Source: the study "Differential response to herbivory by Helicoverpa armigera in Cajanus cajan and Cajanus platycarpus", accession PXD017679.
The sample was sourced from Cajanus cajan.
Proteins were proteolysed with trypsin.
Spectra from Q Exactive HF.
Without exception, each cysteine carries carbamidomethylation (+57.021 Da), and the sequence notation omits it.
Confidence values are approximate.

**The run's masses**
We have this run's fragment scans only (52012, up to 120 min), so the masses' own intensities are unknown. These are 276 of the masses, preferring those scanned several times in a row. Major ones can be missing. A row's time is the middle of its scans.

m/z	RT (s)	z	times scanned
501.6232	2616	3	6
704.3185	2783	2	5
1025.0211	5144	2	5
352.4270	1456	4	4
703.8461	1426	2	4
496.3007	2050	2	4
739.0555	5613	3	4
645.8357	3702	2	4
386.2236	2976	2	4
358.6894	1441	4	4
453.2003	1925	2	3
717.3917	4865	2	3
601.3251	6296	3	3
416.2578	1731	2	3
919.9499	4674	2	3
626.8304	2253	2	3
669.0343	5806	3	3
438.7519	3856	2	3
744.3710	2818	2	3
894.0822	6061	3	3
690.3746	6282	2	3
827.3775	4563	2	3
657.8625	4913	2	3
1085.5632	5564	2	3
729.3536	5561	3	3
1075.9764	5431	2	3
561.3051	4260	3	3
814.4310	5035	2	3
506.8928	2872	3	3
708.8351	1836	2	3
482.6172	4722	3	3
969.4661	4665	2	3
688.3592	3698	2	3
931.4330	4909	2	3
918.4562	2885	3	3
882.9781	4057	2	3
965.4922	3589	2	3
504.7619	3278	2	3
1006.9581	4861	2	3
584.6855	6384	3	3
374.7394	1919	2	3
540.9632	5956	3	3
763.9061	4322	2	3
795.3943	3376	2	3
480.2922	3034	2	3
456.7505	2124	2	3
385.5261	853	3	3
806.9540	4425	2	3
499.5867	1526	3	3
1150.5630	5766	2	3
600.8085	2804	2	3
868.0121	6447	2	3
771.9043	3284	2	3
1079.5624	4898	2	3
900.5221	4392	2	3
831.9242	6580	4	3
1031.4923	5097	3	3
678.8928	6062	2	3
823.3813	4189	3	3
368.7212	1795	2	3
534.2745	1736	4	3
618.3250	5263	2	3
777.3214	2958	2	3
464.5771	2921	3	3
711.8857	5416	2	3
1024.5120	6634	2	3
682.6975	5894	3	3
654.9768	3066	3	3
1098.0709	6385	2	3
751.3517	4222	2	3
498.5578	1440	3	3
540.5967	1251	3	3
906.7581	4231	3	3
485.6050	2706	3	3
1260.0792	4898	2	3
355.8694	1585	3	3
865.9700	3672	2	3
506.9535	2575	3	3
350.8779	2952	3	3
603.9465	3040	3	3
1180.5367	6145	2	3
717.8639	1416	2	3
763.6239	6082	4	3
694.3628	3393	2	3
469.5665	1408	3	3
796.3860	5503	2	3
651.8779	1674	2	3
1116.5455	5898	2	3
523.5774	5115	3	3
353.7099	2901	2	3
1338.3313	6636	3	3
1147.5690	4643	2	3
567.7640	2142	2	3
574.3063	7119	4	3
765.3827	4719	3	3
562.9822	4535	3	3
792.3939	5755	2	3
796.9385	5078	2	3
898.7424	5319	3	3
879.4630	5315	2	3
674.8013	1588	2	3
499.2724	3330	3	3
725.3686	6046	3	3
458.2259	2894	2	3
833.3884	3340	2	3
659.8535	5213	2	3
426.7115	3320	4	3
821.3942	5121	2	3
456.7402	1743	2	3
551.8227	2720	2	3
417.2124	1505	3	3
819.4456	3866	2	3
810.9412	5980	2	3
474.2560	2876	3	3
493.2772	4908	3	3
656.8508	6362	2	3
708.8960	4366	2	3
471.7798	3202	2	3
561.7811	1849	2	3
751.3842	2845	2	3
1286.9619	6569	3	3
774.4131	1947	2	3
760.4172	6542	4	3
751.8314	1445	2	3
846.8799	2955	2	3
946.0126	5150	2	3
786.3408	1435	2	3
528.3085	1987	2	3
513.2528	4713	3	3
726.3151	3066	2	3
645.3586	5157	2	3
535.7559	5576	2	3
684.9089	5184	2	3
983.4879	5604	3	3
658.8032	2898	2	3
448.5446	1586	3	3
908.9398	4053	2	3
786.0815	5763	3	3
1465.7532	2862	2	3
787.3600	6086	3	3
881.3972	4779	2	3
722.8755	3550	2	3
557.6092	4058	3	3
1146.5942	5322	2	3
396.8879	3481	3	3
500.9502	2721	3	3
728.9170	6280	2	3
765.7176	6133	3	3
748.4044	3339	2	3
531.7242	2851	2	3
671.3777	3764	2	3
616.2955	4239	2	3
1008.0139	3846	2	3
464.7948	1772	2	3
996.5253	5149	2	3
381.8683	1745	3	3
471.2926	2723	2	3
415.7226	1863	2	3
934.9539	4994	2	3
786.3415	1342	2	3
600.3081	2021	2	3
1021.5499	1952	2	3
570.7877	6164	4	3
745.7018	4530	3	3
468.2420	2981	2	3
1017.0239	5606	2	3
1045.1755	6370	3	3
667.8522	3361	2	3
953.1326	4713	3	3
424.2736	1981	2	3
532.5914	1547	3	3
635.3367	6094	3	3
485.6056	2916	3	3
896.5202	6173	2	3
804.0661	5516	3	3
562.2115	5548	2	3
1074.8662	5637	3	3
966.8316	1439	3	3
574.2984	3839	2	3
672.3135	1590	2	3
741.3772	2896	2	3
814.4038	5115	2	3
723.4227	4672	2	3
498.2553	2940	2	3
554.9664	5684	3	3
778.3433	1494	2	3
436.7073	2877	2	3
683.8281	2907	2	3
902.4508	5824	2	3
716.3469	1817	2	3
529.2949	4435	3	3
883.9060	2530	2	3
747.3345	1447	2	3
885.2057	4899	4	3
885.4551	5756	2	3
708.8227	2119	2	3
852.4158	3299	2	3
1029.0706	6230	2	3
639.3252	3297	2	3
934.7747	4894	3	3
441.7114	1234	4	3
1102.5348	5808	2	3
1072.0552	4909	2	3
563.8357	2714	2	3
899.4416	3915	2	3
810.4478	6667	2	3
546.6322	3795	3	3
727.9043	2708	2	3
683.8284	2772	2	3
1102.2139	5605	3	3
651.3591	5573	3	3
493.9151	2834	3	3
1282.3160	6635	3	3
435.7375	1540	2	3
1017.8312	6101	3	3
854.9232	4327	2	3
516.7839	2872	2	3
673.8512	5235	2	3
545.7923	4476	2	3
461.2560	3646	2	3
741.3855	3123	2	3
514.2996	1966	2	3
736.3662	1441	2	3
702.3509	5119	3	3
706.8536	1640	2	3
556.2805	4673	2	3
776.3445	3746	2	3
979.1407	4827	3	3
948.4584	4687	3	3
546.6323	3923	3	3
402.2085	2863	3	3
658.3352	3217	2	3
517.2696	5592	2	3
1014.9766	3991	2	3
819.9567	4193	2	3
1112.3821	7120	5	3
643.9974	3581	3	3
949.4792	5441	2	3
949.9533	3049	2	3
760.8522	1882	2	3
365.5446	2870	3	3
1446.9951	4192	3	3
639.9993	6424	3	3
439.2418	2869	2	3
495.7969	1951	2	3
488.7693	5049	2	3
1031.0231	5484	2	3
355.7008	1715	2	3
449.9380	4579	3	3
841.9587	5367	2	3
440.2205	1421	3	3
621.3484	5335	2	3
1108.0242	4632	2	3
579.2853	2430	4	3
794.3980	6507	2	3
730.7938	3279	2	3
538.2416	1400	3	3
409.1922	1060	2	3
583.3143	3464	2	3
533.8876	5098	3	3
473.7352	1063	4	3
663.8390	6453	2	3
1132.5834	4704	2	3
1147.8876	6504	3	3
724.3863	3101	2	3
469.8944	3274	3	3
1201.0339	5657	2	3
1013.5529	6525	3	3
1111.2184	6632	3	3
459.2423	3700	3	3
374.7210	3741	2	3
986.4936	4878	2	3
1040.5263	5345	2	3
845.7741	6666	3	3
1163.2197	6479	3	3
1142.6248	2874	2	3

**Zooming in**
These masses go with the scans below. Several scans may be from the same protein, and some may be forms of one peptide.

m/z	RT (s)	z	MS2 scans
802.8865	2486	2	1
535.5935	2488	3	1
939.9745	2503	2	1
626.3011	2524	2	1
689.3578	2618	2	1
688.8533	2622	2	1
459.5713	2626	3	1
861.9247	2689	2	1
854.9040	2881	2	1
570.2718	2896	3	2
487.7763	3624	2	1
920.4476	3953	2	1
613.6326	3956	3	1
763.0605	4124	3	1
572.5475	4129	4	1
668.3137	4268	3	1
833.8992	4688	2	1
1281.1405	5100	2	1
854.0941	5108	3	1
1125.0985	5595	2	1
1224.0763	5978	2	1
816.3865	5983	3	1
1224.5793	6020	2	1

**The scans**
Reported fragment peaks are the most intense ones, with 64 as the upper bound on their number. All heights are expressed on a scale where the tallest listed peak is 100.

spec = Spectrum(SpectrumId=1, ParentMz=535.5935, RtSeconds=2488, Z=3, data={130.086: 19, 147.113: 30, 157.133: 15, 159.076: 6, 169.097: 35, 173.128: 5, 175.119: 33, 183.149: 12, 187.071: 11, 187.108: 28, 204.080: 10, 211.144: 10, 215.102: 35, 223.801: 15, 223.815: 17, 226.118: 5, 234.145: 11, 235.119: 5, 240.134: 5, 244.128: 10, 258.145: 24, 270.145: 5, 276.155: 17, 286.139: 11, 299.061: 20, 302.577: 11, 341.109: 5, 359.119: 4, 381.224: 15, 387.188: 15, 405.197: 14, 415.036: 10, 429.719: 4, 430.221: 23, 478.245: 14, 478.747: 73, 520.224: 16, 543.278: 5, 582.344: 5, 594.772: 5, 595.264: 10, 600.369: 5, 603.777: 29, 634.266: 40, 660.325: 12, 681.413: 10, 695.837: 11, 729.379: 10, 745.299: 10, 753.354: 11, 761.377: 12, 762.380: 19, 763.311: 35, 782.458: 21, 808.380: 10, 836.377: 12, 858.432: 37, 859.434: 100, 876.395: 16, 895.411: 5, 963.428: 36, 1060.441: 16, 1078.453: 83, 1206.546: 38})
Assignments:
y(1) +K: 147.113
y(2) +E: 276.155
y(3) +E: 405.197
y(4) +D: 520.224
y(5) +N: 634.266
y(6) +E: 763.311
y(7) +L: 876.395
y(8) +S: 963.428
y(9) +D: 1078.453
y(10) +K: 1206.546
y(10) 2+: 603.777
y(11) 2+ +I: 660.325
y(12) 2+ +A: 695.837
y(13) 2+ +D: 753.354
b(2) +VD: 215.102
b(3) +A: 286.139
b(7): 729.379
b(10) 2+ +LEN: 543.278
y(1)-NH3: 130.086
y(3)-H2O: 387.188
y(6)-H2O: 745.299
y(9)-H2O: 1060.441
y(10)-H2O 2+: 594.772
y(10)-NH3 2+: 595.264
a(2): 187.108
a(3): 258.145
int(DA-CO): 159.076
int(DA): 187.071
int(KD): 244.128
int(END-H2O): 341.109
int(END): 359.119
Rank 1: VDAIKDSLENDEEK (very high)

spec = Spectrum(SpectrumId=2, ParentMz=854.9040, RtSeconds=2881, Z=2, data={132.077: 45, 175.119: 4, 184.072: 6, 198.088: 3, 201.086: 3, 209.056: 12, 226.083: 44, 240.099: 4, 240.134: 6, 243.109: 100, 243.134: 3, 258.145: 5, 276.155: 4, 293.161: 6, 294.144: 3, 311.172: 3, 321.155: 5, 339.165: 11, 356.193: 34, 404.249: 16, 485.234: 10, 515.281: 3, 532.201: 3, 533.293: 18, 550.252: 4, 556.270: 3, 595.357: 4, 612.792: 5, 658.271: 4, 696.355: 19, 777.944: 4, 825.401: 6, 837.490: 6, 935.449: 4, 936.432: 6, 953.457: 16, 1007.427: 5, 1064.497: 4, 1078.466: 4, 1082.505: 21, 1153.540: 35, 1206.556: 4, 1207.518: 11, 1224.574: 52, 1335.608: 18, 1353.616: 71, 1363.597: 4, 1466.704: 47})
Assignments:
y(2) +EK: 276.155
y(3) +K: 404.249
y(4) +E: 533.293
y(5) +Y: 696.355
y(6) +E: 825.401
y(7) +Q: 953.457
y(8) +E: 1082.505
y(9) +A: 1153.540
y(10) +A: 1224.574
y(10) 2+: 612.792
y(11) +E: 1353.616
y(12) +I: 1466.704
b(2) +NQ: 243.109
b(3) +I: 356.193
b(4) +E: 485.234
b(5) +A: 556.270
y(2)-H2O: 258.145
y(4)-H2O: 515.281
y(7)-H2O: 935.449
y(7)-NH3: 936.432
y(8)-H2O: 1064.497
y(10)-H2O: 1206.556
y(11)-H2O: 1335.608
b(2)-NH3: 226.083
b(3)-NH3: 339.165
int(EA): 201.086
int(IE): 243.134
int(EYEK): 550.252
Rank 1: NQIEAAEQEYEKEK (very high)

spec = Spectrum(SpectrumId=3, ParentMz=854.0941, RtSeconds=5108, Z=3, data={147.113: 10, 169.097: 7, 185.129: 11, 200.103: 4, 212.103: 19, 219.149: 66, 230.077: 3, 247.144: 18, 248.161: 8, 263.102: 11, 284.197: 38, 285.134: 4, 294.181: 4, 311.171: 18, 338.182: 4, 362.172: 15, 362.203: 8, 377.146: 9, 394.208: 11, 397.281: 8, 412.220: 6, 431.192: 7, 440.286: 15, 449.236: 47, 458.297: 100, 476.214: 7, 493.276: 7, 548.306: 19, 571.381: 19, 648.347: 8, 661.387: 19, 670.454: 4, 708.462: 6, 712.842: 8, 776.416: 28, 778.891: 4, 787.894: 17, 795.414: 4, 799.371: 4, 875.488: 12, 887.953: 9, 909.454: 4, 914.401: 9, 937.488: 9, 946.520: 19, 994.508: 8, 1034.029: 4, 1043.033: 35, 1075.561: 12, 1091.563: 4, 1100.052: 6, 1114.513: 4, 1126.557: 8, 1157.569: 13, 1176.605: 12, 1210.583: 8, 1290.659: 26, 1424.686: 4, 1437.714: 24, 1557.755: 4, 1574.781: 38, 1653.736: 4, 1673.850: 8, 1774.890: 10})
Assignments:
y(1) +K: 147.113
y(2) +T: 248.161
y(3) +N: 362.203
y(4) +S: 449.236
y(5) +V: 548.306
y(6) +L: 661.387
y(7) +D: 776.416
y(8) +V: 875.488
y(9) +A: 946.520
y(10) +E: 1075.561
y(11) +T: 1176.605
y(12) +N: 1290.659
y(13) +F: 1437.714
y(14) +H: 1574.781
y(14) 2+: 787.894
y(15) +V: 1673.850
y(16) +T: 1774.890
y(16) 2+: 887.953
y(17) 2+ +V: 937.488
y(18) 2+ +N: 994.508
y(19) 2+ +P: 1043.033
y(21) 2+ +DN: 1157.569
b(2) +VF: 247.144
b(3) +D: 362.172
b(4) +N: 476.214
y(14)-NH3: 1557.755
y(14)-H2O 2+: 778.891
y(19)-H2O 2+: 1034.029
b(14)-NH3 2+: 799.371
a(2): 219.149
int(NP): 212.103
int(DN): 230.077
int(FD): 263.102
int(HF): 285.134
int(PNV): 311.171
int(TVH): 338.182
int(FDN): 377.146
int(PNVT): 412.220
int(PNVTVH): 648.347
Rank 1: VFDNPNVTVHFNTEAVDLVSNTK (very high)

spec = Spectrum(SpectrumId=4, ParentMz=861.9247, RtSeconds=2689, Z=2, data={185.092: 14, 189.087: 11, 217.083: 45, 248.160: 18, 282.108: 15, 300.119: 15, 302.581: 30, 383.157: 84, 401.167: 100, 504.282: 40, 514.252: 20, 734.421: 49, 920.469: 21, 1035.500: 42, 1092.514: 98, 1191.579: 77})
Assignments:
y(2) +TK: 248.160
y(9): 920.469
y(10) +D: 1035.500
y(11) +G: 1092.514
y(12) +V: 1191.579
b(2) +DT: 217.083
b(3)-H2O: 300.119
b(4)-H2O: 401.167
b(5)-H2O: 514.252
a(2): 189.087
Rank 1: DTTTIVGDGSTQEAVTK (high)

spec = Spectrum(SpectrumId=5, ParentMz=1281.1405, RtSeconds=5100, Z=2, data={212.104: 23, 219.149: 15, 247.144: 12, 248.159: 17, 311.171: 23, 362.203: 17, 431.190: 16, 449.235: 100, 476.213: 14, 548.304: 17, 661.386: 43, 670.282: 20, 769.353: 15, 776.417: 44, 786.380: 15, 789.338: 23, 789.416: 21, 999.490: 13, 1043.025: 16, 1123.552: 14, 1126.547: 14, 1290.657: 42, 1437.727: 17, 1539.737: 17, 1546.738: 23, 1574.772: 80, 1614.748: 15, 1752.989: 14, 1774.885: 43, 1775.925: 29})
Assignments:
y(2) +TK: 248.159
y(3) +N: 362.203
y(4) +S: 449.235
y(5) +V: 548.304
y(6) +L: 661.386
y(7) +D: 776.417
y(12): 1290.657
y(13) +F: 1437.727
y(14) +H: 1574.772
y(16) +TV: 1774.885
y(19) 2+ +PNV: 1043.025
b(2) +VF: 247.144
b(4) +DN: 476.213
b(7) +PNV: 786.380
b(10) +TVH: 1123.552
b(14): 1614.748
b(6)-NH3: 670.282
b(7)-NH3: 769.353
a(2): 219.149
int(NP): 212.104
int(PNV): 311.171
Rank 1: VFDNPNVTVHFNTEAVDLVSNTK via the M+1 peak (very high)

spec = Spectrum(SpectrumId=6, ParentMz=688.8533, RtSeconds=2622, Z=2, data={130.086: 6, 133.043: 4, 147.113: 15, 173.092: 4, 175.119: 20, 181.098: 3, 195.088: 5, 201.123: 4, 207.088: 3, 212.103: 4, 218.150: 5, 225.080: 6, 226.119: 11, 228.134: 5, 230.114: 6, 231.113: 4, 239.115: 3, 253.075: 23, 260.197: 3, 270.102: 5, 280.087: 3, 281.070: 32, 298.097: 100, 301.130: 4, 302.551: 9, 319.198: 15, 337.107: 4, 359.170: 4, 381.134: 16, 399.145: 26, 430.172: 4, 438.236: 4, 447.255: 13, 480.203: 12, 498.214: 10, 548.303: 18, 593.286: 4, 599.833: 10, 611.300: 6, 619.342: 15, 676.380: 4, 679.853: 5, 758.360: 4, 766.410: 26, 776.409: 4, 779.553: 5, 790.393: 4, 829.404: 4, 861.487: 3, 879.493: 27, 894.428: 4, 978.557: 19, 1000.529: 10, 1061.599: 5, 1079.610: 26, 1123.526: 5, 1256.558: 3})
Assignments:
y(1) +K: 147.113
y(2) +A: 218.150
y(3) +T: 319.198
y(5) +GA: 447.255
y(6) +T: 548.303
y(7) +A: 619.342
y(8) +F: 766.410
y(9) +I: 879.493
y(10) +V: 978.557
y(11) +T: 1079.610
b(2) +CH: 298.097
b(3) +T: 399.145
b(4) +V: 498.214
b(5) +I: 611.300
b(6) +F: 758.360
b(7) +A: 829.404
y(1)-NH3: 130.086
y(2)-NH3: 201.123
y(9)-H2O: 861.487
y(11)-H2O: 1061.599
y(12)-H2O 2+: 599.833
b(2)-H2O: 280.087
b(3)-H2O: 381.134
b(4)-H2O: 480.203
b(5)-H2O: 593.286
a(1): 133.043
a(2): 270.102
precursor-H2O 2+: 679.853
int(AT): 173.092
int(ATG-H2O): 212.103
int(ATG): 230.114
int(HT): 239.115
Rank 1: CHTVIFATGATAK (very high)

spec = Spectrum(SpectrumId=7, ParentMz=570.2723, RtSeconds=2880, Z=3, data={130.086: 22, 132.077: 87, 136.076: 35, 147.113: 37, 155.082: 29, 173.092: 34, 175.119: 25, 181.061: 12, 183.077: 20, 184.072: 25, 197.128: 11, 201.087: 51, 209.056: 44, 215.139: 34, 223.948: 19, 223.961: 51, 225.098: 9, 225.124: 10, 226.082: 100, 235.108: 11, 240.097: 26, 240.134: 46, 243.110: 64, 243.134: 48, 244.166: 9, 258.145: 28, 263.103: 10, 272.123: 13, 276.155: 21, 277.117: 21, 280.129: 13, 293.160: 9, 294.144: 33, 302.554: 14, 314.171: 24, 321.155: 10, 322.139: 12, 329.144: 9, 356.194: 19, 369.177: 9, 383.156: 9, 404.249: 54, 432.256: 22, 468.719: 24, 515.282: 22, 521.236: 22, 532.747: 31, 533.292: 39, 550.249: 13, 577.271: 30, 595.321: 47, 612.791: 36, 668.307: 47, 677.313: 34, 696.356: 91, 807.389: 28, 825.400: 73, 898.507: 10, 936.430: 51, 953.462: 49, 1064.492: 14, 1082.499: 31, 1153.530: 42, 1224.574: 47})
The same neutral mass as scan 2, in a different charge state and at about the same time. The peaks in common include that scan's y(4), y(5), y(6), y(7), y(8), y(9), y(10) and y(10) 2+.
Assignments:
y(1) +K: 147.113
y(2) +E: 276.155
y(3) +K: 404.249
y(4) +E: 533.292
y(5) +Y: 696.356
y(6) +E: 825.400
y(7) +Q: 953.462
y(8) +E: 1082.499
y(9) +A: 1153.530
y(9) 2+: 577.271
y(10) +A: 1224.574
y(10) 2+: 612.791
y(11) 2+ +E: 677.313
b(2) +NQ: 243.110
b(3) +I: 356.194
y(1)-NH3: 130.086
y(2)-H2O: 258.145
y(4)-H2O: 515.282
y(6)-H2O: 807.389
y(7)-NH3: 936.430
y(7)-NH3 2+: 468.719
y(8)-H2O: 1064.492
y(8)-H2O 2+: 532.747
y(11)-H2O 2+: 668.307
b(2)-H2O: 225.098
b(2)-NH3: 226.082
int(EA-CO): 173.092
int(EA-H2O): 183.077
int(EA): 201.087
int(IE-CO): 215.139
int(IE-H2O): 225.124
int(IE): 243.134
int(EAA): 272.123
int(IEA): 314.171
int(AEQ): 329.144
int(EYEK): 550.249
imm Y: 136.076
Rank 1: NQIEAAEQEYEKEK (very high)

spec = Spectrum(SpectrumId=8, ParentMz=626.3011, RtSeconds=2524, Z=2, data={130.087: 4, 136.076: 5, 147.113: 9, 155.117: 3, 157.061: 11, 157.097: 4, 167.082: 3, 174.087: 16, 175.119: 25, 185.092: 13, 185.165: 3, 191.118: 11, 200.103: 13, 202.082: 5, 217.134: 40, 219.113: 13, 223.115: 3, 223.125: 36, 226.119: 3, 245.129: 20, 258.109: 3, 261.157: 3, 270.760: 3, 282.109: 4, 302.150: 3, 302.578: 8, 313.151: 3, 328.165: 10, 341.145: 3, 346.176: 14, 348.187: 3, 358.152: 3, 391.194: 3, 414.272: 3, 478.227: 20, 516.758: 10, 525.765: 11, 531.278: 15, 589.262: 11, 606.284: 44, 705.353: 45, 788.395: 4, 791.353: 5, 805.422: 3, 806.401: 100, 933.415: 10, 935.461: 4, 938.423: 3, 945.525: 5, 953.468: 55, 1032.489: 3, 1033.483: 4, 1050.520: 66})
Assignments:
y(1) +R: 175.119
y(3) +SE: 391.194
y(4) +S: 478.227
y(5) +Q: 606.284
y(6) +V: 705.353
y(7) +T: 806.401
y(8) +F: 953.468
y(9) +P: 1050.520
y(9) 2+: 525.765
b(2) +NS: 202.082
y(5)-NH3: 589.262
y(7)-H2O: 788.395
y(8)-H2O: 935.461
y(9)-H2O 2+: 516.758
b(3)-NH3: 282.109
a(2): 174.087
int(SP-CO): 157.097
int(SP-H2O): 167.082
int(SP): 185.092
int(PF-CO): 217.134
int(PF): 245.129
int(PFT-H2O): 328.165
int(PFT): 346.176
Rank 1: NSPFTVQSSER (very high)

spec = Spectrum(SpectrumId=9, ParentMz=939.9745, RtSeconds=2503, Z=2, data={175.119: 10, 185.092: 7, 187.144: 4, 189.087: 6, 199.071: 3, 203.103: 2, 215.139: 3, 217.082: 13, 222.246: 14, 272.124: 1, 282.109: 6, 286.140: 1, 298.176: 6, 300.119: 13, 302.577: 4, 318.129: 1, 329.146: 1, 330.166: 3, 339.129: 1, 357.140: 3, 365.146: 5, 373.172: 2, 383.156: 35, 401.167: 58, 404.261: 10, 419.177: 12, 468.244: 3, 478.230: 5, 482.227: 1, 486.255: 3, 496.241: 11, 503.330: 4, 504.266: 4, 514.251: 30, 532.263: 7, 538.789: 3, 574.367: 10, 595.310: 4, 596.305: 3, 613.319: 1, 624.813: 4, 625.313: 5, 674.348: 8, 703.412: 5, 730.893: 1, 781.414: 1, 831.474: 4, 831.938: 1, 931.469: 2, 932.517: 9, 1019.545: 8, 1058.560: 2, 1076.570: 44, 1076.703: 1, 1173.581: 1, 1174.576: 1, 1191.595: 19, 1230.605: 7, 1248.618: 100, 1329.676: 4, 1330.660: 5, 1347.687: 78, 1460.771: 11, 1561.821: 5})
Compared with scan 4, the neutral mass is about 156.10 Da heavier. The peaks in common include scan 4's b(2). Moved by the same mass: scan 4's y(2) to 404.261 (y(3) here), y(9) to 1076.570 (y(10) here), y(10) to 1191.595 (y(11) here), y(11) to 1248.618 (y(12) here), y(12) to 1347.687 (y(13) here).
Assignments:
y(1) +R: 175.119
y(3) +TK: 404.261
y(4) +V: 503.330
y(5) +A: 574.367
y(6) +E: 703.412
y(7) +Q: 831.474
y(8) +T: 932.517
y(9) +S: 1019.545
y(10) +G: 1076.570
y(10) 2+: 538.789
y(11) +D: 1191.595
y(11) 2+: 596.305
y(12) +G: 1248.618
y(12) 2+: 624.813
y(13) +V: 1347.687
y(13) 2+: 674.348
y(14) +I: 1460.771
y(14) 2+: 730.893
y(15) +T: 1561.821
y(15) 2+: 781.414
y(16) 2+ +T: 831.938
b(2) +DT: 217.082
b(3) +T: 318.129
b(4) +T: 419.177
b(5) +I: 532.263
y(10)-H2O: 1058.560
y(11)-H2O: 1173.581
y(11)-NH3: 1174.576
y(12)-H2O: 1230.605
y(13)-H2O: 1329.676
y(13)-NH3: 1330.660
b(2)-H2O: 199.071
b(3)-H2O: 300.119
b(4)-H2O: 401.167
b(5)-H2O: 514.251
b(6)-H2O: 613.319
a(2): 189.087
a(5): 504.266
precursor-NH3 2+: 931.469
int(TT-H2O): 185.092
int(TI-CO): 187.144
int(TT): 203.103
int(TI): 215.139
int(VGD): 272.124
int(QEA): 329.146
y(12) 2+ M+1: 625.313
Rank 1: DTTTIVGDGSTQEAVTKR (very high)

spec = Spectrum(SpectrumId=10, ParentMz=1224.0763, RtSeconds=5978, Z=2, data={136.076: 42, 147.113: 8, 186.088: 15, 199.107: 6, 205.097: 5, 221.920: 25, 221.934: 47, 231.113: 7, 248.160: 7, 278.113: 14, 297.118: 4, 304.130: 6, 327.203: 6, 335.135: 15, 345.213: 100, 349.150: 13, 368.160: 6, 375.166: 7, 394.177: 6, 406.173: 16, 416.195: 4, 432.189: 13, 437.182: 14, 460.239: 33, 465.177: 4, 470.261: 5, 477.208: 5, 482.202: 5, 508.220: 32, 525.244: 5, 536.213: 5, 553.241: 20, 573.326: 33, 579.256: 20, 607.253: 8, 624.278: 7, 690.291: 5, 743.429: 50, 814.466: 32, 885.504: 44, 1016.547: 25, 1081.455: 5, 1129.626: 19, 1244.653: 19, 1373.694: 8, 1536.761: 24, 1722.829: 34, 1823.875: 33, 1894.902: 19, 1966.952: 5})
Assignments:
y(1) +K: 147.113
y(2) +T: 248.160
y(3) +P: 345.213
y(4) +D: 460.239
y(5) +I: 573.326
y(7) +GI: 743.429
y(8) +A: 814.466
y(9) +A: 885.504
y(10) +M: 1016.547
y(11) +L: 1129.626
y(12) +D: 1244.653
y(13) +E: 1373.694
y(14) +Y: 1536.761
y(16) +GE: 1722.829
y(17) +T: 1823.875
y(18) +A: 1894.902
b(2) +FG: 205.097
b(3) +Y: 368.160
b(4) +N: 482.202
b(5) +A: 553.241
b(6) +A: 624.278
y(3)-H2O: 327.203
b(4)-NH3: 465.177
b(5)-NH3: 536.213
b(6)-NH3: 607.253
a(5): 525.244
int(NA): 186.088
int(PT): 199.107
int(YN): 278.113
int(GYN): 335.135
int(YNA): 349.150
int(GYNA): 406.173
imm Y: 136.076
Rank 1: FGYNAATGEYEDLMAAGIIDPTK (very high)

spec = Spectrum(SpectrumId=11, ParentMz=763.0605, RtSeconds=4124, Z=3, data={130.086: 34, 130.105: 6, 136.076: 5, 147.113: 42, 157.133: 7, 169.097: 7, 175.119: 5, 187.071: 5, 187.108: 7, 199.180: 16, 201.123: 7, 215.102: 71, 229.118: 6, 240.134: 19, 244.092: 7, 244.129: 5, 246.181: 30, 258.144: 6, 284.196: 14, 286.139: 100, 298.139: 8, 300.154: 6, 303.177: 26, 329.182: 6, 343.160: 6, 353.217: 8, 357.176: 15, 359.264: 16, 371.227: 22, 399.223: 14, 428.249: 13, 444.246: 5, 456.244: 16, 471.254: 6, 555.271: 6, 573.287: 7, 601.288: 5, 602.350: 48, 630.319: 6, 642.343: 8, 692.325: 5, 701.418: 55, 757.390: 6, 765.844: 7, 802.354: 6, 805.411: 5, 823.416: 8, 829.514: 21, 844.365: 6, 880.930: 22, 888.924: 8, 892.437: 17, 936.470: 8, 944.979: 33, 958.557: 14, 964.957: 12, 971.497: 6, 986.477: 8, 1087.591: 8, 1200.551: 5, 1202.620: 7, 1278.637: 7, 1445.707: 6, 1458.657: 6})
Relative to scan 1, this peptide measures about 682.40 Da heavier. Shared peaks include that scan's b(2), b(3) and y(1). Shifted by that mass, divided by the ion's charge: that scan's y(2) to 958.557 (y(9) here), y(3) to 1087.591 (y(10) here), y(4) to 1202.620 (y(11) here), y(6) to 1445.707 (y(13) here), y(10) 2+ to 944.979 (y(17) 2+ here).
Assignments:
y(1) +K: 147.113
y(2) +V: 246.181
y(3) +I: 359.264
y(6) +GAD: 602.350
y(7) +V: 701.418
y(8) +K: 829.514
y(9) +E: 958.557
y(10) +E: 1087.591
y(11) +D: 1202.620
y(13) +EN: 1445.707
y(15) 2+ +SL: 823.416
y(16) 2+ +D: 880.930
y(17) 2+ +K: 944.979
b(2) +VD: 215.102
b(3) +A: 286.139
b(4) +I: 399.223
b(6) +KD: 642.343
b(9) +SLE: 971.497
b(13): 1458.657
b(18) 2+: 964.957
y(1)-NH3: 130.086
y(17)-NH3 2+: 936.470
a(2): 187.108
a(3): 258.144
a(4): 371.227
precursor-NH3 3+: 757.390
int(DA): 187.071
int(SL): 201.123
int(DI): 229.118
int(EN): 244.092
int(KD): 244.129
int(DAI): 300.154
int(VGAD): 343.160
int(LEN): 357.176
int(DAIK): 428.249
int(IKDS): 444.246
Rank 1: VDAIKDSLENDEEKVGADIVK (very high)

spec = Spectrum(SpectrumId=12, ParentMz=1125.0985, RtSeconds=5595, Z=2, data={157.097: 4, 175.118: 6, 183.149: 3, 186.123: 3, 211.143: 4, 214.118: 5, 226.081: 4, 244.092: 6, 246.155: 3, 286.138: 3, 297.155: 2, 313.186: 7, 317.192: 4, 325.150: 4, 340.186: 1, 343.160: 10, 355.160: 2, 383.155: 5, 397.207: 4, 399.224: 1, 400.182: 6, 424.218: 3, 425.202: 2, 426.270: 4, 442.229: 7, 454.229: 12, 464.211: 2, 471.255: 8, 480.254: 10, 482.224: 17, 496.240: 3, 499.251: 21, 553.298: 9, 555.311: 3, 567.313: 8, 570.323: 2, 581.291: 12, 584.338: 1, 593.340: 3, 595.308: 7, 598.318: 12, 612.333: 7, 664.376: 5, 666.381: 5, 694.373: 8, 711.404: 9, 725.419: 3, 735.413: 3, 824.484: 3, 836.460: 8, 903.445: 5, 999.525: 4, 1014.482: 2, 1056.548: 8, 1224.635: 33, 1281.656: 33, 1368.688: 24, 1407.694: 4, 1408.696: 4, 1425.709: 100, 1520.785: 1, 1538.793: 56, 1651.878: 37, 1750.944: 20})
Assignments:
y(1) +R: 175.118
y(2) +A: 246.155
y(3) +A: 317.192
y(4) +Y: 480.254
y(5) +I: 593.340
y(6) +A: 664.376
y(7) +A: 735.413
y(8) +T: 836.460
y(9) +Y: 999.525
y(10) +G: 1056.548
y(12) +PA: 1224.635
y(13) +G: 1281.656
y(14) +S: 1368.688
y(15) +G: 1425.709
y(16) +I: 1538.793
y(17) +I: 1651.878
y(18) +V: 1750.944
b(2) +GV: 157.097
b(3) +E: 286.138
b(4) +N: 400.182
b(5) +V: 499.251
b(6) +V: 598.318
b(7) +I: 711.404
b(8) +I: 824.484
y(15)-H2O: 1407.694
y(16)-H2O: 1520.785
b(4)-NH3: 383.155
b(5)-NH3: 482.224
b(6)-NH3: 581.291
b(7)-NH3: 694.373
a(5): 471.255
a(6): 570.323
int(NV-CO): 186.123
int(NV): 214.118
int(EN-H2O): 226.081
int(EN): 244.092
int(NVV): 313.186
int(VEN-H2O): 325.150
int(VEN): 343.160
int(NVVI): 426.270
int(VENV): 442.229
y(15)-H2O M+1: 1408.696
Rank 1: GVENVVIIGSGPAGYTAAIYAAR (very high)

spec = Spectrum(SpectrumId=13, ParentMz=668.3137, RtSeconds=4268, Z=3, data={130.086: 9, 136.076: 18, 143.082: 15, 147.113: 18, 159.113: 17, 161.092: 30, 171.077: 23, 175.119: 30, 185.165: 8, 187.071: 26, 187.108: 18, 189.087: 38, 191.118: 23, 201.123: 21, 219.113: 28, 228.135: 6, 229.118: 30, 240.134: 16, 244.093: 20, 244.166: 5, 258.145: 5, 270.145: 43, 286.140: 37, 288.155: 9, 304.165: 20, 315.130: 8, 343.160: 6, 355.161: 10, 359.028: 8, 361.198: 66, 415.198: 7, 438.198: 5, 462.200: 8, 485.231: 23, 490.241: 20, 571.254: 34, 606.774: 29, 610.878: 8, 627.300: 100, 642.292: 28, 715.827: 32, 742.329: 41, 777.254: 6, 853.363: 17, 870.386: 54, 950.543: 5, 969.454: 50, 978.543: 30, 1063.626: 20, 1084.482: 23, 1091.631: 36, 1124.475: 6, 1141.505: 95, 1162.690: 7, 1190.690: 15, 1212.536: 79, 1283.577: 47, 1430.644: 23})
Assignments:
y(1) +R: 175.119
y(2) +W: 361.198
y(3) +E: 490.241
y(4) +H: 627.300
y(5) +D: 742.329
y(6) +Q: 870.386
y(7) +V: 969.454
y(7) 2+: 485.231
y(8) +D: 1084.482
y(9) +G: 1141.505
y(9) 2+: 571.254
y(10) +A: 1212.536
y(10) 2+: 606.774
y(11) +A: 1283.577
y(11) 2+: 642.292
y(12) +F: 1430.644
y(12) 2+: 715.827
b(2) +TS: 189.087
b(3) +V: 288.155
y(6)-NH3: 853.363
y(9)-NH3: 1124.475
b(2)-H2O: 171.077
b(3)-H2O: 270.145
a(2): 161.092
int(AA): 143.082
int(SV-CO): 159.113
int(EG): 187.071
int(SV): 187.108
int(FA-CO): 191.118
int(VE-CO): 201.123
int(FA): 219.113
int(VQ): 228.135
int(VE): 229.118
int(QD): 244.093
int(VEG): 286.140
int(GVF): 304.165
int(AAGD): 315.130
int(DVQ): 343.160
Rank 1: TSVEGVFAAGDVQDHEWR (very high)

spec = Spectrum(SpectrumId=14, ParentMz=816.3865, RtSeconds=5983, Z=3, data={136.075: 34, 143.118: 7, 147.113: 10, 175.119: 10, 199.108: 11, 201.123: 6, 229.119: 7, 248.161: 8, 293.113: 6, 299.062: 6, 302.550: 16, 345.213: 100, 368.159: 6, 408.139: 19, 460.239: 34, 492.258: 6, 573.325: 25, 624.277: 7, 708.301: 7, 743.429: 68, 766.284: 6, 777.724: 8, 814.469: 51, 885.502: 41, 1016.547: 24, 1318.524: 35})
The same neutral mass as scan 10, at another charge and at about the same time. The peaks in common include scan 10's y(2), y(3), y(4), y(5), y(7), y(8), y(9) and y(10).
Assignments:
y(1) +K: 147.113
y(2) +T: 248.161
y(3) +P: 345.213
y(4) +D: 460.239
y(5) +I: 573.325
y(7) +GI: 743.429
y(8) +A: 814.469
y(9) +A: 885.502
y(10) +M: 1016.547
b(3) +FGY: 368.159
b(6) +NAA: 624.277
b(12): 1318.524
b(7)-NH3: 708.301
int(PT): 199.108
int(DL-CO): 201.123
int(DL): 229.119
int(EY): 293.113
int(YED): 408.139
imm Y: 136.075
Rank 1: FGYNAATGEYEDLMAAGIIDPTK (very high)

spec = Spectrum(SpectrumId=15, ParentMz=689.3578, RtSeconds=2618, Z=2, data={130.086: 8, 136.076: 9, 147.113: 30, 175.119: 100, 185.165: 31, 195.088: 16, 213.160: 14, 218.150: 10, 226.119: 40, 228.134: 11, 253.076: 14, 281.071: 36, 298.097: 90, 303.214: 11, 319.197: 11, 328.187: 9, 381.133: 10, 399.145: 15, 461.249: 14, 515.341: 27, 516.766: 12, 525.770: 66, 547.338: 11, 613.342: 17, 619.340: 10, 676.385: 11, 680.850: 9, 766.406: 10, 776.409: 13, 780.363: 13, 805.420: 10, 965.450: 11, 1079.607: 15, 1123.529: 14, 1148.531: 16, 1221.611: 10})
Assignments:
y(1) +K: 147.113
y(2) +A: 218.150
y(3) +T: 319.197
y(7): 619.340
y(8) +F: 766.406
y(11) +TVI: 1079.607
b(2) +CH: 298.097
b(3) +T: 399.145
y(1)-NH3: 130.086
b(3)-H2O: 381.133
Rank 1: CHTVIFATGATAK via the M+1 peak (very high)

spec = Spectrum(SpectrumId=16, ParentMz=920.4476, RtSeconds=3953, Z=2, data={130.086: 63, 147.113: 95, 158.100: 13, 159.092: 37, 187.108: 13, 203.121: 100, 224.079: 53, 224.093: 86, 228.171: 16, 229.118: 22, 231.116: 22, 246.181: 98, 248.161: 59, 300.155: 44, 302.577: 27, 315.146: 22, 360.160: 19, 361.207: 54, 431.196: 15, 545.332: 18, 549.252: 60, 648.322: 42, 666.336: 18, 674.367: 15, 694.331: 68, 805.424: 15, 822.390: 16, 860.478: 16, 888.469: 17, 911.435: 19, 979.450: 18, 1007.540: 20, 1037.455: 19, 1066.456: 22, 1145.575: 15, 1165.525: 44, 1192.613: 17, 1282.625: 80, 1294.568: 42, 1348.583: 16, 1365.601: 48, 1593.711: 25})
Assignments:
y(1) +K: 147.113
y(2) +V: 246.181
y(3) +D: 361.207
y(5) +AI: 545.332
y(6) +E: 674.367
y(8) +DV: 888.469
y(10) +QE: 1145.575
y(11) +H: 1282.625
b(3) +WGA: 315.146
b(6) +ELH: 694.331
b(7) +Q: 822.390
b(9) +ED: 1066.456
b(10) +V: 1165.525
b(11) +E: 1294.568
b(12) +A: 1365.601
b(14) +ID: 1593.711
y(1)-NH3: 130.086
y(2)-H2O: 228.171
b(12)-NH3: 1348.583
a(6): 666.336
precursor-NH3 2+: 911.435
int(VE): 229.118
int(VEA): 300.155
imm W: 159.092
Rank 1: WGAELHQEDVEAIDVK via the M+1 peak (very high)

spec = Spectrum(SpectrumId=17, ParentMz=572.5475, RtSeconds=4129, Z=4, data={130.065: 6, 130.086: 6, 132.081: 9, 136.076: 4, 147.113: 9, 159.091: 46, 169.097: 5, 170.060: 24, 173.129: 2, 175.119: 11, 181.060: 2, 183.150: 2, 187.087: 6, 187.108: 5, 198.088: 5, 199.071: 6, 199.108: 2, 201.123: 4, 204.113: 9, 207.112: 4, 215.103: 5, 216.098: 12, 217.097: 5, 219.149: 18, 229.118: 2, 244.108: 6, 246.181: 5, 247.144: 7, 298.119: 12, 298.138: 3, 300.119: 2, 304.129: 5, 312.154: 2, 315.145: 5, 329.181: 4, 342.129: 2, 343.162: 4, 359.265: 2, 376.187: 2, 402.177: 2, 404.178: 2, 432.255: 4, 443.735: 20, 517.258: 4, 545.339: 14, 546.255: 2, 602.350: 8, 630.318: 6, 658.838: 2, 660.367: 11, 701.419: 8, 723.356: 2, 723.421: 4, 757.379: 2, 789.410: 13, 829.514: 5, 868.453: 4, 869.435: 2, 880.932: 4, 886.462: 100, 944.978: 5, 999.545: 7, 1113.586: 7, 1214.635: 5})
The same neutral mass as scan 11, in a different charge state and at about the same time. The peaks in common include that scan's y(1), y(2), y(3), y(6), y(7), y(8), y(16) 2+ and y(17) 2+.
Assignments:
y(1) +K: 147.113
y(2) +V: 246.181
y(3) +I: 359.265
y(6) +GAD: 602.350
y(7) +V: 701.419
y(8) +K: 829.514
y(12) 2+: 658.838
y(13) 2+ +E: 723.356
y(16) 2+ +DSL: 880.932
y(17) 2+ +K: 944.978
y(17) 3+: 630.318
b(2) +VD: 215.103
y(1)-NH3: 130.086
a(2): 187.108
Rank 1: VDAIKDSLENDEEKVGADIVK (very high)

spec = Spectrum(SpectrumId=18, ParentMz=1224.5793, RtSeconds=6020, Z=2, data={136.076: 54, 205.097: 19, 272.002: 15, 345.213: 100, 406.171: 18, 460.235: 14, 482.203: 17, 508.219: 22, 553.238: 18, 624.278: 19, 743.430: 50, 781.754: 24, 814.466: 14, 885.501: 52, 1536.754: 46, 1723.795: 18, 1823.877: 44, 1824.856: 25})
Assignments:
y(3) +PTK: 345.213
y(4) +D: 460.235
y(7) +GII: 743.430
y(8) +A: 814.466
y(9) +A: 885.501
y(14): 1536.754
y(17) +TGE: 1823.877
b(2) +FG: 205.097
b(4) +YN: 482.203
b(5) +A: 553.238
b(6) +A: 624.278
int(GYNA): 406.171
imm Y: 136.076
Rank 1: FGYNAATGEYEDLMAAGIIDPTK via the M+1 peak (high)

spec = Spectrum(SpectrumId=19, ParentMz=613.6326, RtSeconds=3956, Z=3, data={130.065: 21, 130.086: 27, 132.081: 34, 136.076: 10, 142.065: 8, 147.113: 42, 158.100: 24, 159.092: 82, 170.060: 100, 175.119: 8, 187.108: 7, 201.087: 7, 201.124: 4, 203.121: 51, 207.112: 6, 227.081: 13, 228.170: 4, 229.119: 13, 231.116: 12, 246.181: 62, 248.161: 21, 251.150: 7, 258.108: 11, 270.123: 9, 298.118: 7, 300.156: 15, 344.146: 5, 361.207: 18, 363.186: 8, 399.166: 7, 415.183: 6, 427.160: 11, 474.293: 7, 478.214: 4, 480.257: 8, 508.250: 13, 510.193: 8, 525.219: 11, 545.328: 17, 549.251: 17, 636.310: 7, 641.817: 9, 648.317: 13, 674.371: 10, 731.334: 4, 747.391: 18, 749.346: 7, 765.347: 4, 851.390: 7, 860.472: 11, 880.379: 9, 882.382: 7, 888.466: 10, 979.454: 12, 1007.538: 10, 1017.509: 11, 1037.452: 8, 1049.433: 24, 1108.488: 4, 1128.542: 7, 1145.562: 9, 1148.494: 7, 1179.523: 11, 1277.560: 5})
Assignments:
y(1) +K: 147.113
y(2) +V: 246.181
y(3) +D: 361.207
y(4) +I: 474.293
y(5) +A: 545.328
y(6) +E: 674.371
y(8) +DV: 888.466
y(9) +E: 1017.509
y(10) +Q: 1145.562
y(11) 2+ +H: 641.817
y(1)-NH3: 130.086
y(2)-H2O: 228.170
y(10)-NH3: 1128.542
b(9)-NH3: 1049.433
b(9)-NH3 2+: 525.219
b(10)-NH3: 1148.494
b(13)-NH3 2+: 731.334
int(GAE): 258.108
int(VEA): 300.156
int(EDV): 344.146
int(DVEA): 415.183
int(ELHQ): 508.250
int(HQED): 510.193
imm W: 159.092
Rank 1: WGAELHQEDVEAIDVK (very high)
Probable co-eluting peptide: MVEAASDKFIVVADDTK [z=3] - b(2) 231.116, y(2) 248.161, y(3) 363.186, y(4) 478.214, y(5) 549.251, y(6) 648.317, y(7) 747.391, y(8) 860.472, b(9) 979.454, y(9) 1007.538

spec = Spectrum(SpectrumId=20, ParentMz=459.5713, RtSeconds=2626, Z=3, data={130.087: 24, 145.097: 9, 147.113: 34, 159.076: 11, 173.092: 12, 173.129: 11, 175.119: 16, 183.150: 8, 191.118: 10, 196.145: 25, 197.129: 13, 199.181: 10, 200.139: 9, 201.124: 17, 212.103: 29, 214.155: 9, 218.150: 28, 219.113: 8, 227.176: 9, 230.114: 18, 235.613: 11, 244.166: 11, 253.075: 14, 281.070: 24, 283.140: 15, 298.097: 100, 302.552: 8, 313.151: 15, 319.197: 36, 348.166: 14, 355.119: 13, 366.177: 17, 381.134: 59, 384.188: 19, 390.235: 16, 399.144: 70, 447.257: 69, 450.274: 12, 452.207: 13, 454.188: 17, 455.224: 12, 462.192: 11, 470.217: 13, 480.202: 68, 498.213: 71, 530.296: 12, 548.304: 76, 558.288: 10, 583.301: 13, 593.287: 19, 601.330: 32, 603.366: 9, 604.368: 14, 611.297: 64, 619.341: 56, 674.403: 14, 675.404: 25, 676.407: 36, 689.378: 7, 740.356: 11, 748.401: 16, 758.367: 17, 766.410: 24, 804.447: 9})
Same neutral mass as scan 6, at another charge and at about the same time. Shared peaks include scan 6's b(6), y(1), y(2), y(3), y(5), y(6), y(7) and y(8).
Assignments:
y(1) +K: 147.113
y(2) +A: 218.150
y(3) +T: 319.197
y(4) +A: 390.235
y(5) +G: 447.257
y(6) +T: 548.304
y(7) +A: 619.341
y(8) +F: 766.410
b(2) +CH: 298.097
b(3) +T: 399.144
b(4) +V: 498.213
b(5) +I: 611.297
b(6) +F: 758.367
y(1)-NH3: 130.087
y(2)-H2O: 200.139
y(2)-NH3: 201.124
y(6)-H2O: 530.296
y(7)-H2O: 601.330
y(8)-H2O: 748.401
b(3)-H2O: 381.134
b(4)-H2O: 480.202
b(5)-H2O: 593.287
b(6)-H2O: 740.356
a(4): 470.217
a(5): 583.301
int(AT-CO): 145.097
int(TG): 159.076
int(AT): 173.092
int(FA-CO): 191.118
int(ATG-H2O): 212.103
int(FA): 219.113
int(ATG): 230.114
Rank 1: CHTVIFATGATAK (very high)

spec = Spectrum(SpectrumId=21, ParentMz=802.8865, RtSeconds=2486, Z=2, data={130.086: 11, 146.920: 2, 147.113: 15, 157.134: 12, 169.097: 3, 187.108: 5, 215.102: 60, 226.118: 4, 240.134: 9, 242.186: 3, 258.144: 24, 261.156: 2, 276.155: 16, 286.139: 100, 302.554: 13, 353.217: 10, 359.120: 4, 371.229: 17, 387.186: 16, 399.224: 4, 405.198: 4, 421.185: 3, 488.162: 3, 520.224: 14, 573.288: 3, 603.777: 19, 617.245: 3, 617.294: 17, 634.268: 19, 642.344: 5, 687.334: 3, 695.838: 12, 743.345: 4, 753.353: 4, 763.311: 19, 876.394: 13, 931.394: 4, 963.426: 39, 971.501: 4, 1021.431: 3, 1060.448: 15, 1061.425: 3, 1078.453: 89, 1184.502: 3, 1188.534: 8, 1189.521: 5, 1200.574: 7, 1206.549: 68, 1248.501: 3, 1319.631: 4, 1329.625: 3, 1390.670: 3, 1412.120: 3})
The same neutral mass as scan 1, in a different charge state and at about the same time. The peaks in common include scan 1's y(6), y(7), y(8), y(9), y(10), y(10) 2+, y(12) 2+ and y(13) 2+.
Assignments:
y(1) +K: 147.113
y(2) +E: 276.155
y(3) +E: 405.198
y(4) +D: 520.224
y(5) +N: 634.268
y(6) +E: 763.311
y(7) +L: 876.394
y(8) +S: 963.426
y(9) +D: 1078.453
y(10) +K: 1206.549
y(10) 2+: 603.777
y(11) +I: 1319.631
y(12) +A: 1390.670
y(12) 2+: 695.838
y(13) 2+ +D: 753.353
b(2) +VD: 215.102
b(3) +A: 286.139
b(4) +I: 399.224
b(6) +KD: 642.344
b(9) +SLE: 971.501
b(11) +ND: 1200.574
b(12) +E: 1329.625
y(1)-NH3: 130.086
y(3)-H2O: 387.186
y(5)-NH3: 617.245
y(9)-H2O: 1060.448
y(9)-NH3: 1061.425
y(10)-H2O: 1188.534
y(10)-NH3: 1189.521
a(2): 187.108
a(3): 258.144
a(4): 371.229
int(IK): 242.186
int(END): 359.120
int(ENDE): 488.162
Rank 1: VDAIKDSLENDEEK (very high)

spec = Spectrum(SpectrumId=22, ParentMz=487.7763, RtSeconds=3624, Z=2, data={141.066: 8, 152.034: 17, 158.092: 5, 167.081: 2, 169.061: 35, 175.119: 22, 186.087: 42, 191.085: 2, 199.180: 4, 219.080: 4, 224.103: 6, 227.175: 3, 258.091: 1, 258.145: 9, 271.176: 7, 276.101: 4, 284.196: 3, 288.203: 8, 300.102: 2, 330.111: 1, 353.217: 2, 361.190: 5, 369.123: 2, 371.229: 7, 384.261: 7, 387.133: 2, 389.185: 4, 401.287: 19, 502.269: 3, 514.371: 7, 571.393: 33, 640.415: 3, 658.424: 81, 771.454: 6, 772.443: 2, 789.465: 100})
Assignments:
y(1) +R: 175.119
y(2) +I: 288.203
y(3) +L: 401.287
y(4) +I: 514.371
y(5) +G: 571.393
y(6) +S: 658.424
y(7) +M: 789.465
b(2) +GQ: 186.087
y(2)-NH3: 271.176
y(3)-NH3: 384.261
y(6)-H2O: 640.415
y(7)-H2O: 771.454
y(7)-NH3: 772.443
b(2)-NH3: 169.061
b(3)-NH3: 300.102
b(4)-NH3: 387.133
a(2): 158.092
int(MS-CO): 191.085
int(IL-CO): 199.180
int(MS): 219.080
int(IL): 227.175
int(MSG-H2O): 258.091
int(SGI): 258.145
int(MSG): 276.101
int(GIL): 284.196
int(SGIL): 371.229
int(MSGI): 389.185
Rank 1: GQMSGILIR (very high)

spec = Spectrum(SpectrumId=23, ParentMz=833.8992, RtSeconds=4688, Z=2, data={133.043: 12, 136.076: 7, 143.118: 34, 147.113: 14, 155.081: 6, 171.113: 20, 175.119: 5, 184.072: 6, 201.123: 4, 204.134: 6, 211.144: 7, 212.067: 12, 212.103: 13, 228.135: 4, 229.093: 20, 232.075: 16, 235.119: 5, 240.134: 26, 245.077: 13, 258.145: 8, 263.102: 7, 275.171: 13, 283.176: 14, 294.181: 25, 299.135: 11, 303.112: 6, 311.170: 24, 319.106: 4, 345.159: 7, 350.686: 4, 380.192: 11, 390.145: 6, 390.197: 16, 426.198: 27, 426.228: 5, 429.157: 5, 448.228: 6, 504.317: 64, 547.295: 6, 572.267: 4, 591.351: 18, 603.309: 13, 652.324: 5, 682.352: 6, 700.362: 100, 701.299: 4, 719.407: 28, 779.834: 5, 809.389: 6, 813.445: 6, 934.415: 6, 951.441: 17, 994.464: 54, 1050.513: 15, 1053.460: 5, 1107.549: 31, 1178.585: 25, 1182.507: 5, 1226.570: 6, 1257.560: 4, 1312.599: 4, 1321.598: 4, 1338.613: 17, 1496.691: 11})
Assignments:
y(1) +K: 147.113
y(2) +F: 294.181
y(4) +PL: 504.317
y(5) +S: 591.351
y(7) +GA: 719.407
y(9) +CD: 994.464
y(10) +I: 1107.549
y(11) +A: 1178.585
y(12) +C: 1338.613
y(14) +SA: 1496.691
b(2) +GI: 171.113
b(3) +S: 258.145
y(12)-NH3: 1321.598
b(3)-H2O: 240.134
b(4)-H2O: 311.170
a(2): 143.118
int(IS): 201.123
int(PL): 211.144
int(AC): 232.075
int(ACA): 303.112
int(SAC): 319.106
int(CAI): 345.159
int(SACA): 390.145
imm C(cam): 133.043
Rank 1: GISACAICDGASPLFK (very high)
Probable co-eluting peptide: NNAGFPHNVVFDEDEIPGGVDAGK [z=3] - y(2) 204.134, b(2) 229.093, y(3) 275.171, y(4) 390.197, y(7) 603.309, y(8) 700.362, y(9) 813.445, b(9) 951.441, b(10) 1050.513, b(12) 1312.599

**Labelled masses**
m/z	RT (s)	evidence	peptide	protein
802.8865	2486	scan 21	VDAIKDSLENDEEK	RuBisCO large subunit-binding protein subunit beta, chloroplastic (A0A151SW31)
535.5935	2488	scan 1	VDAIKDSLENDEEK	RuBisCO large subunit-binding protein subunit beta, chloroplastic (A0A151SW31)
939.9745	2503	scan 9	DTTTIVGDGSTQEAVTKR	RuBisCO large subunit-binding protein subunit beta, chloroplastic (A0A151SW31)
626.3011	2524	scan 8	NSPFTVQSSER	Thioredoxin reductase (A0A151U2X8)
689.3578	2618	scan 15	CHTVIFATGATAK via the M+1 peak	Thioredoxin reductase (A0A151U2X8)
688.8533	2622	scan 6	CHTVIFATGATAK	Thioredoxin reductase (A0A151U2X8)
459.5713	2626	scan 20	CHTVIFATGATAK	Thioredoxin reductase (A0A151U2X8)
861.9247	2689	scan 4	DTTTIVGDGSTQEAVTK	RuBisCO large subunit-binding protein subunit beta, chloroplastic (A0A151SW31)
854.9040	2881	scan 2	NQIEAAEQEYEKEK	RuBisCO large subunit-binding protein subunit beta, chloroplastic (A0A151SW31)
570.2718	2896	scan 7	NQIEAAEQEYEKEK	RuBisCO large subunit-binding protein subunit beta, chloroplastic (A0A151SW31)
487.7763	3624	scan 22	GQMSGILIR	Thioredoxin reductase (A0A151U2X8)
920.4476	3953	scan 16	WGAELHQEDVEAIDVK via the M+1 peak	Thioredoxin reductase (A0A151U2X8)
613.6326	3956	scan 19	WGAELHQEDVEAIDVK	Thioredoxin reductase (A0A151U2X8)
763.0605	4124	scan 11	VDAIKDSLENDEEKVGADIVK	RuBisCO large subunit-binding protein subunit beta, chloroplastic (A0A151SW31)
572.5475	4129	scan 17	VDAIKDSLENDEEKVGADIVK	RuBisCO large subunit-binding protein subunit beta, chloroplastic (A0A151SW31)
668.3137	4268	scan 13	TSVEGVFAAGDVQDHEWR	Thioredoxin reductase (A0A151U2X8)
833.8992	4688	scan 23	GISACAICDGASPLFK	Thioredoxin reductase (A0A151U2X8)
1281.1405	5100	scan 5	VFDNPNVTVHFNTEAVDLVSNTK via the M+1 peak	Thioredoxin reductase (A0A151U2X8)
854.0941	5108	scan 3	VFDNPNVTVHFNTEAVDLVSNTK	Thioredoxin reductase (A0A151U2X8)
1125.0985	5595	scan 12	GVENVVIIGSGPAGYTAAIYAAR	Thioredoxin reductase (A0A151U2X8)
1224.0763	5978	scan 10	FGYNAATGEYEDLMAAGIIDPTK	RuBisCO large subunit-binding protein subunit beta, chloroplastic (A0A151SW31)
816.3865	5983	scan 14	FGYNAATGEYEDLMAAGIIDPTK	RuBisCO large subunit-binding protein subunit beta, chloroplastic (A0A151SW31)
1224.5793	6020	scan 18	FGYNAATGEYEDLMAAGIIDPTK via the M+1 peak	RuBisCO large subunit-binding protein subunit beta, chloroplastic (A0A151SW31)

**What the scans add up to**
- Scans 1, 2, 4, 7, 9, 10, 11, 14, 17, 18 and 21: 6 peptides of RuBisCO large subunit-binding protein subunit beta, chloroplastic (KK1_014420, A0A151SW31). These scans cover residues 379-396, 402-415, 477-497 and 530-552 of its 595 residues.
- Scans 3, 5, 6, 8, 12, 13, 15, 16, 19, 20, 22 and 23: 8 peptides of Thioredoxin reductase (KK1_006300, A0A151U2X8). These scans cover residues 74-96, 149-175, 179-191, 205-220, 266-297 and 346-363 of its 465 residues.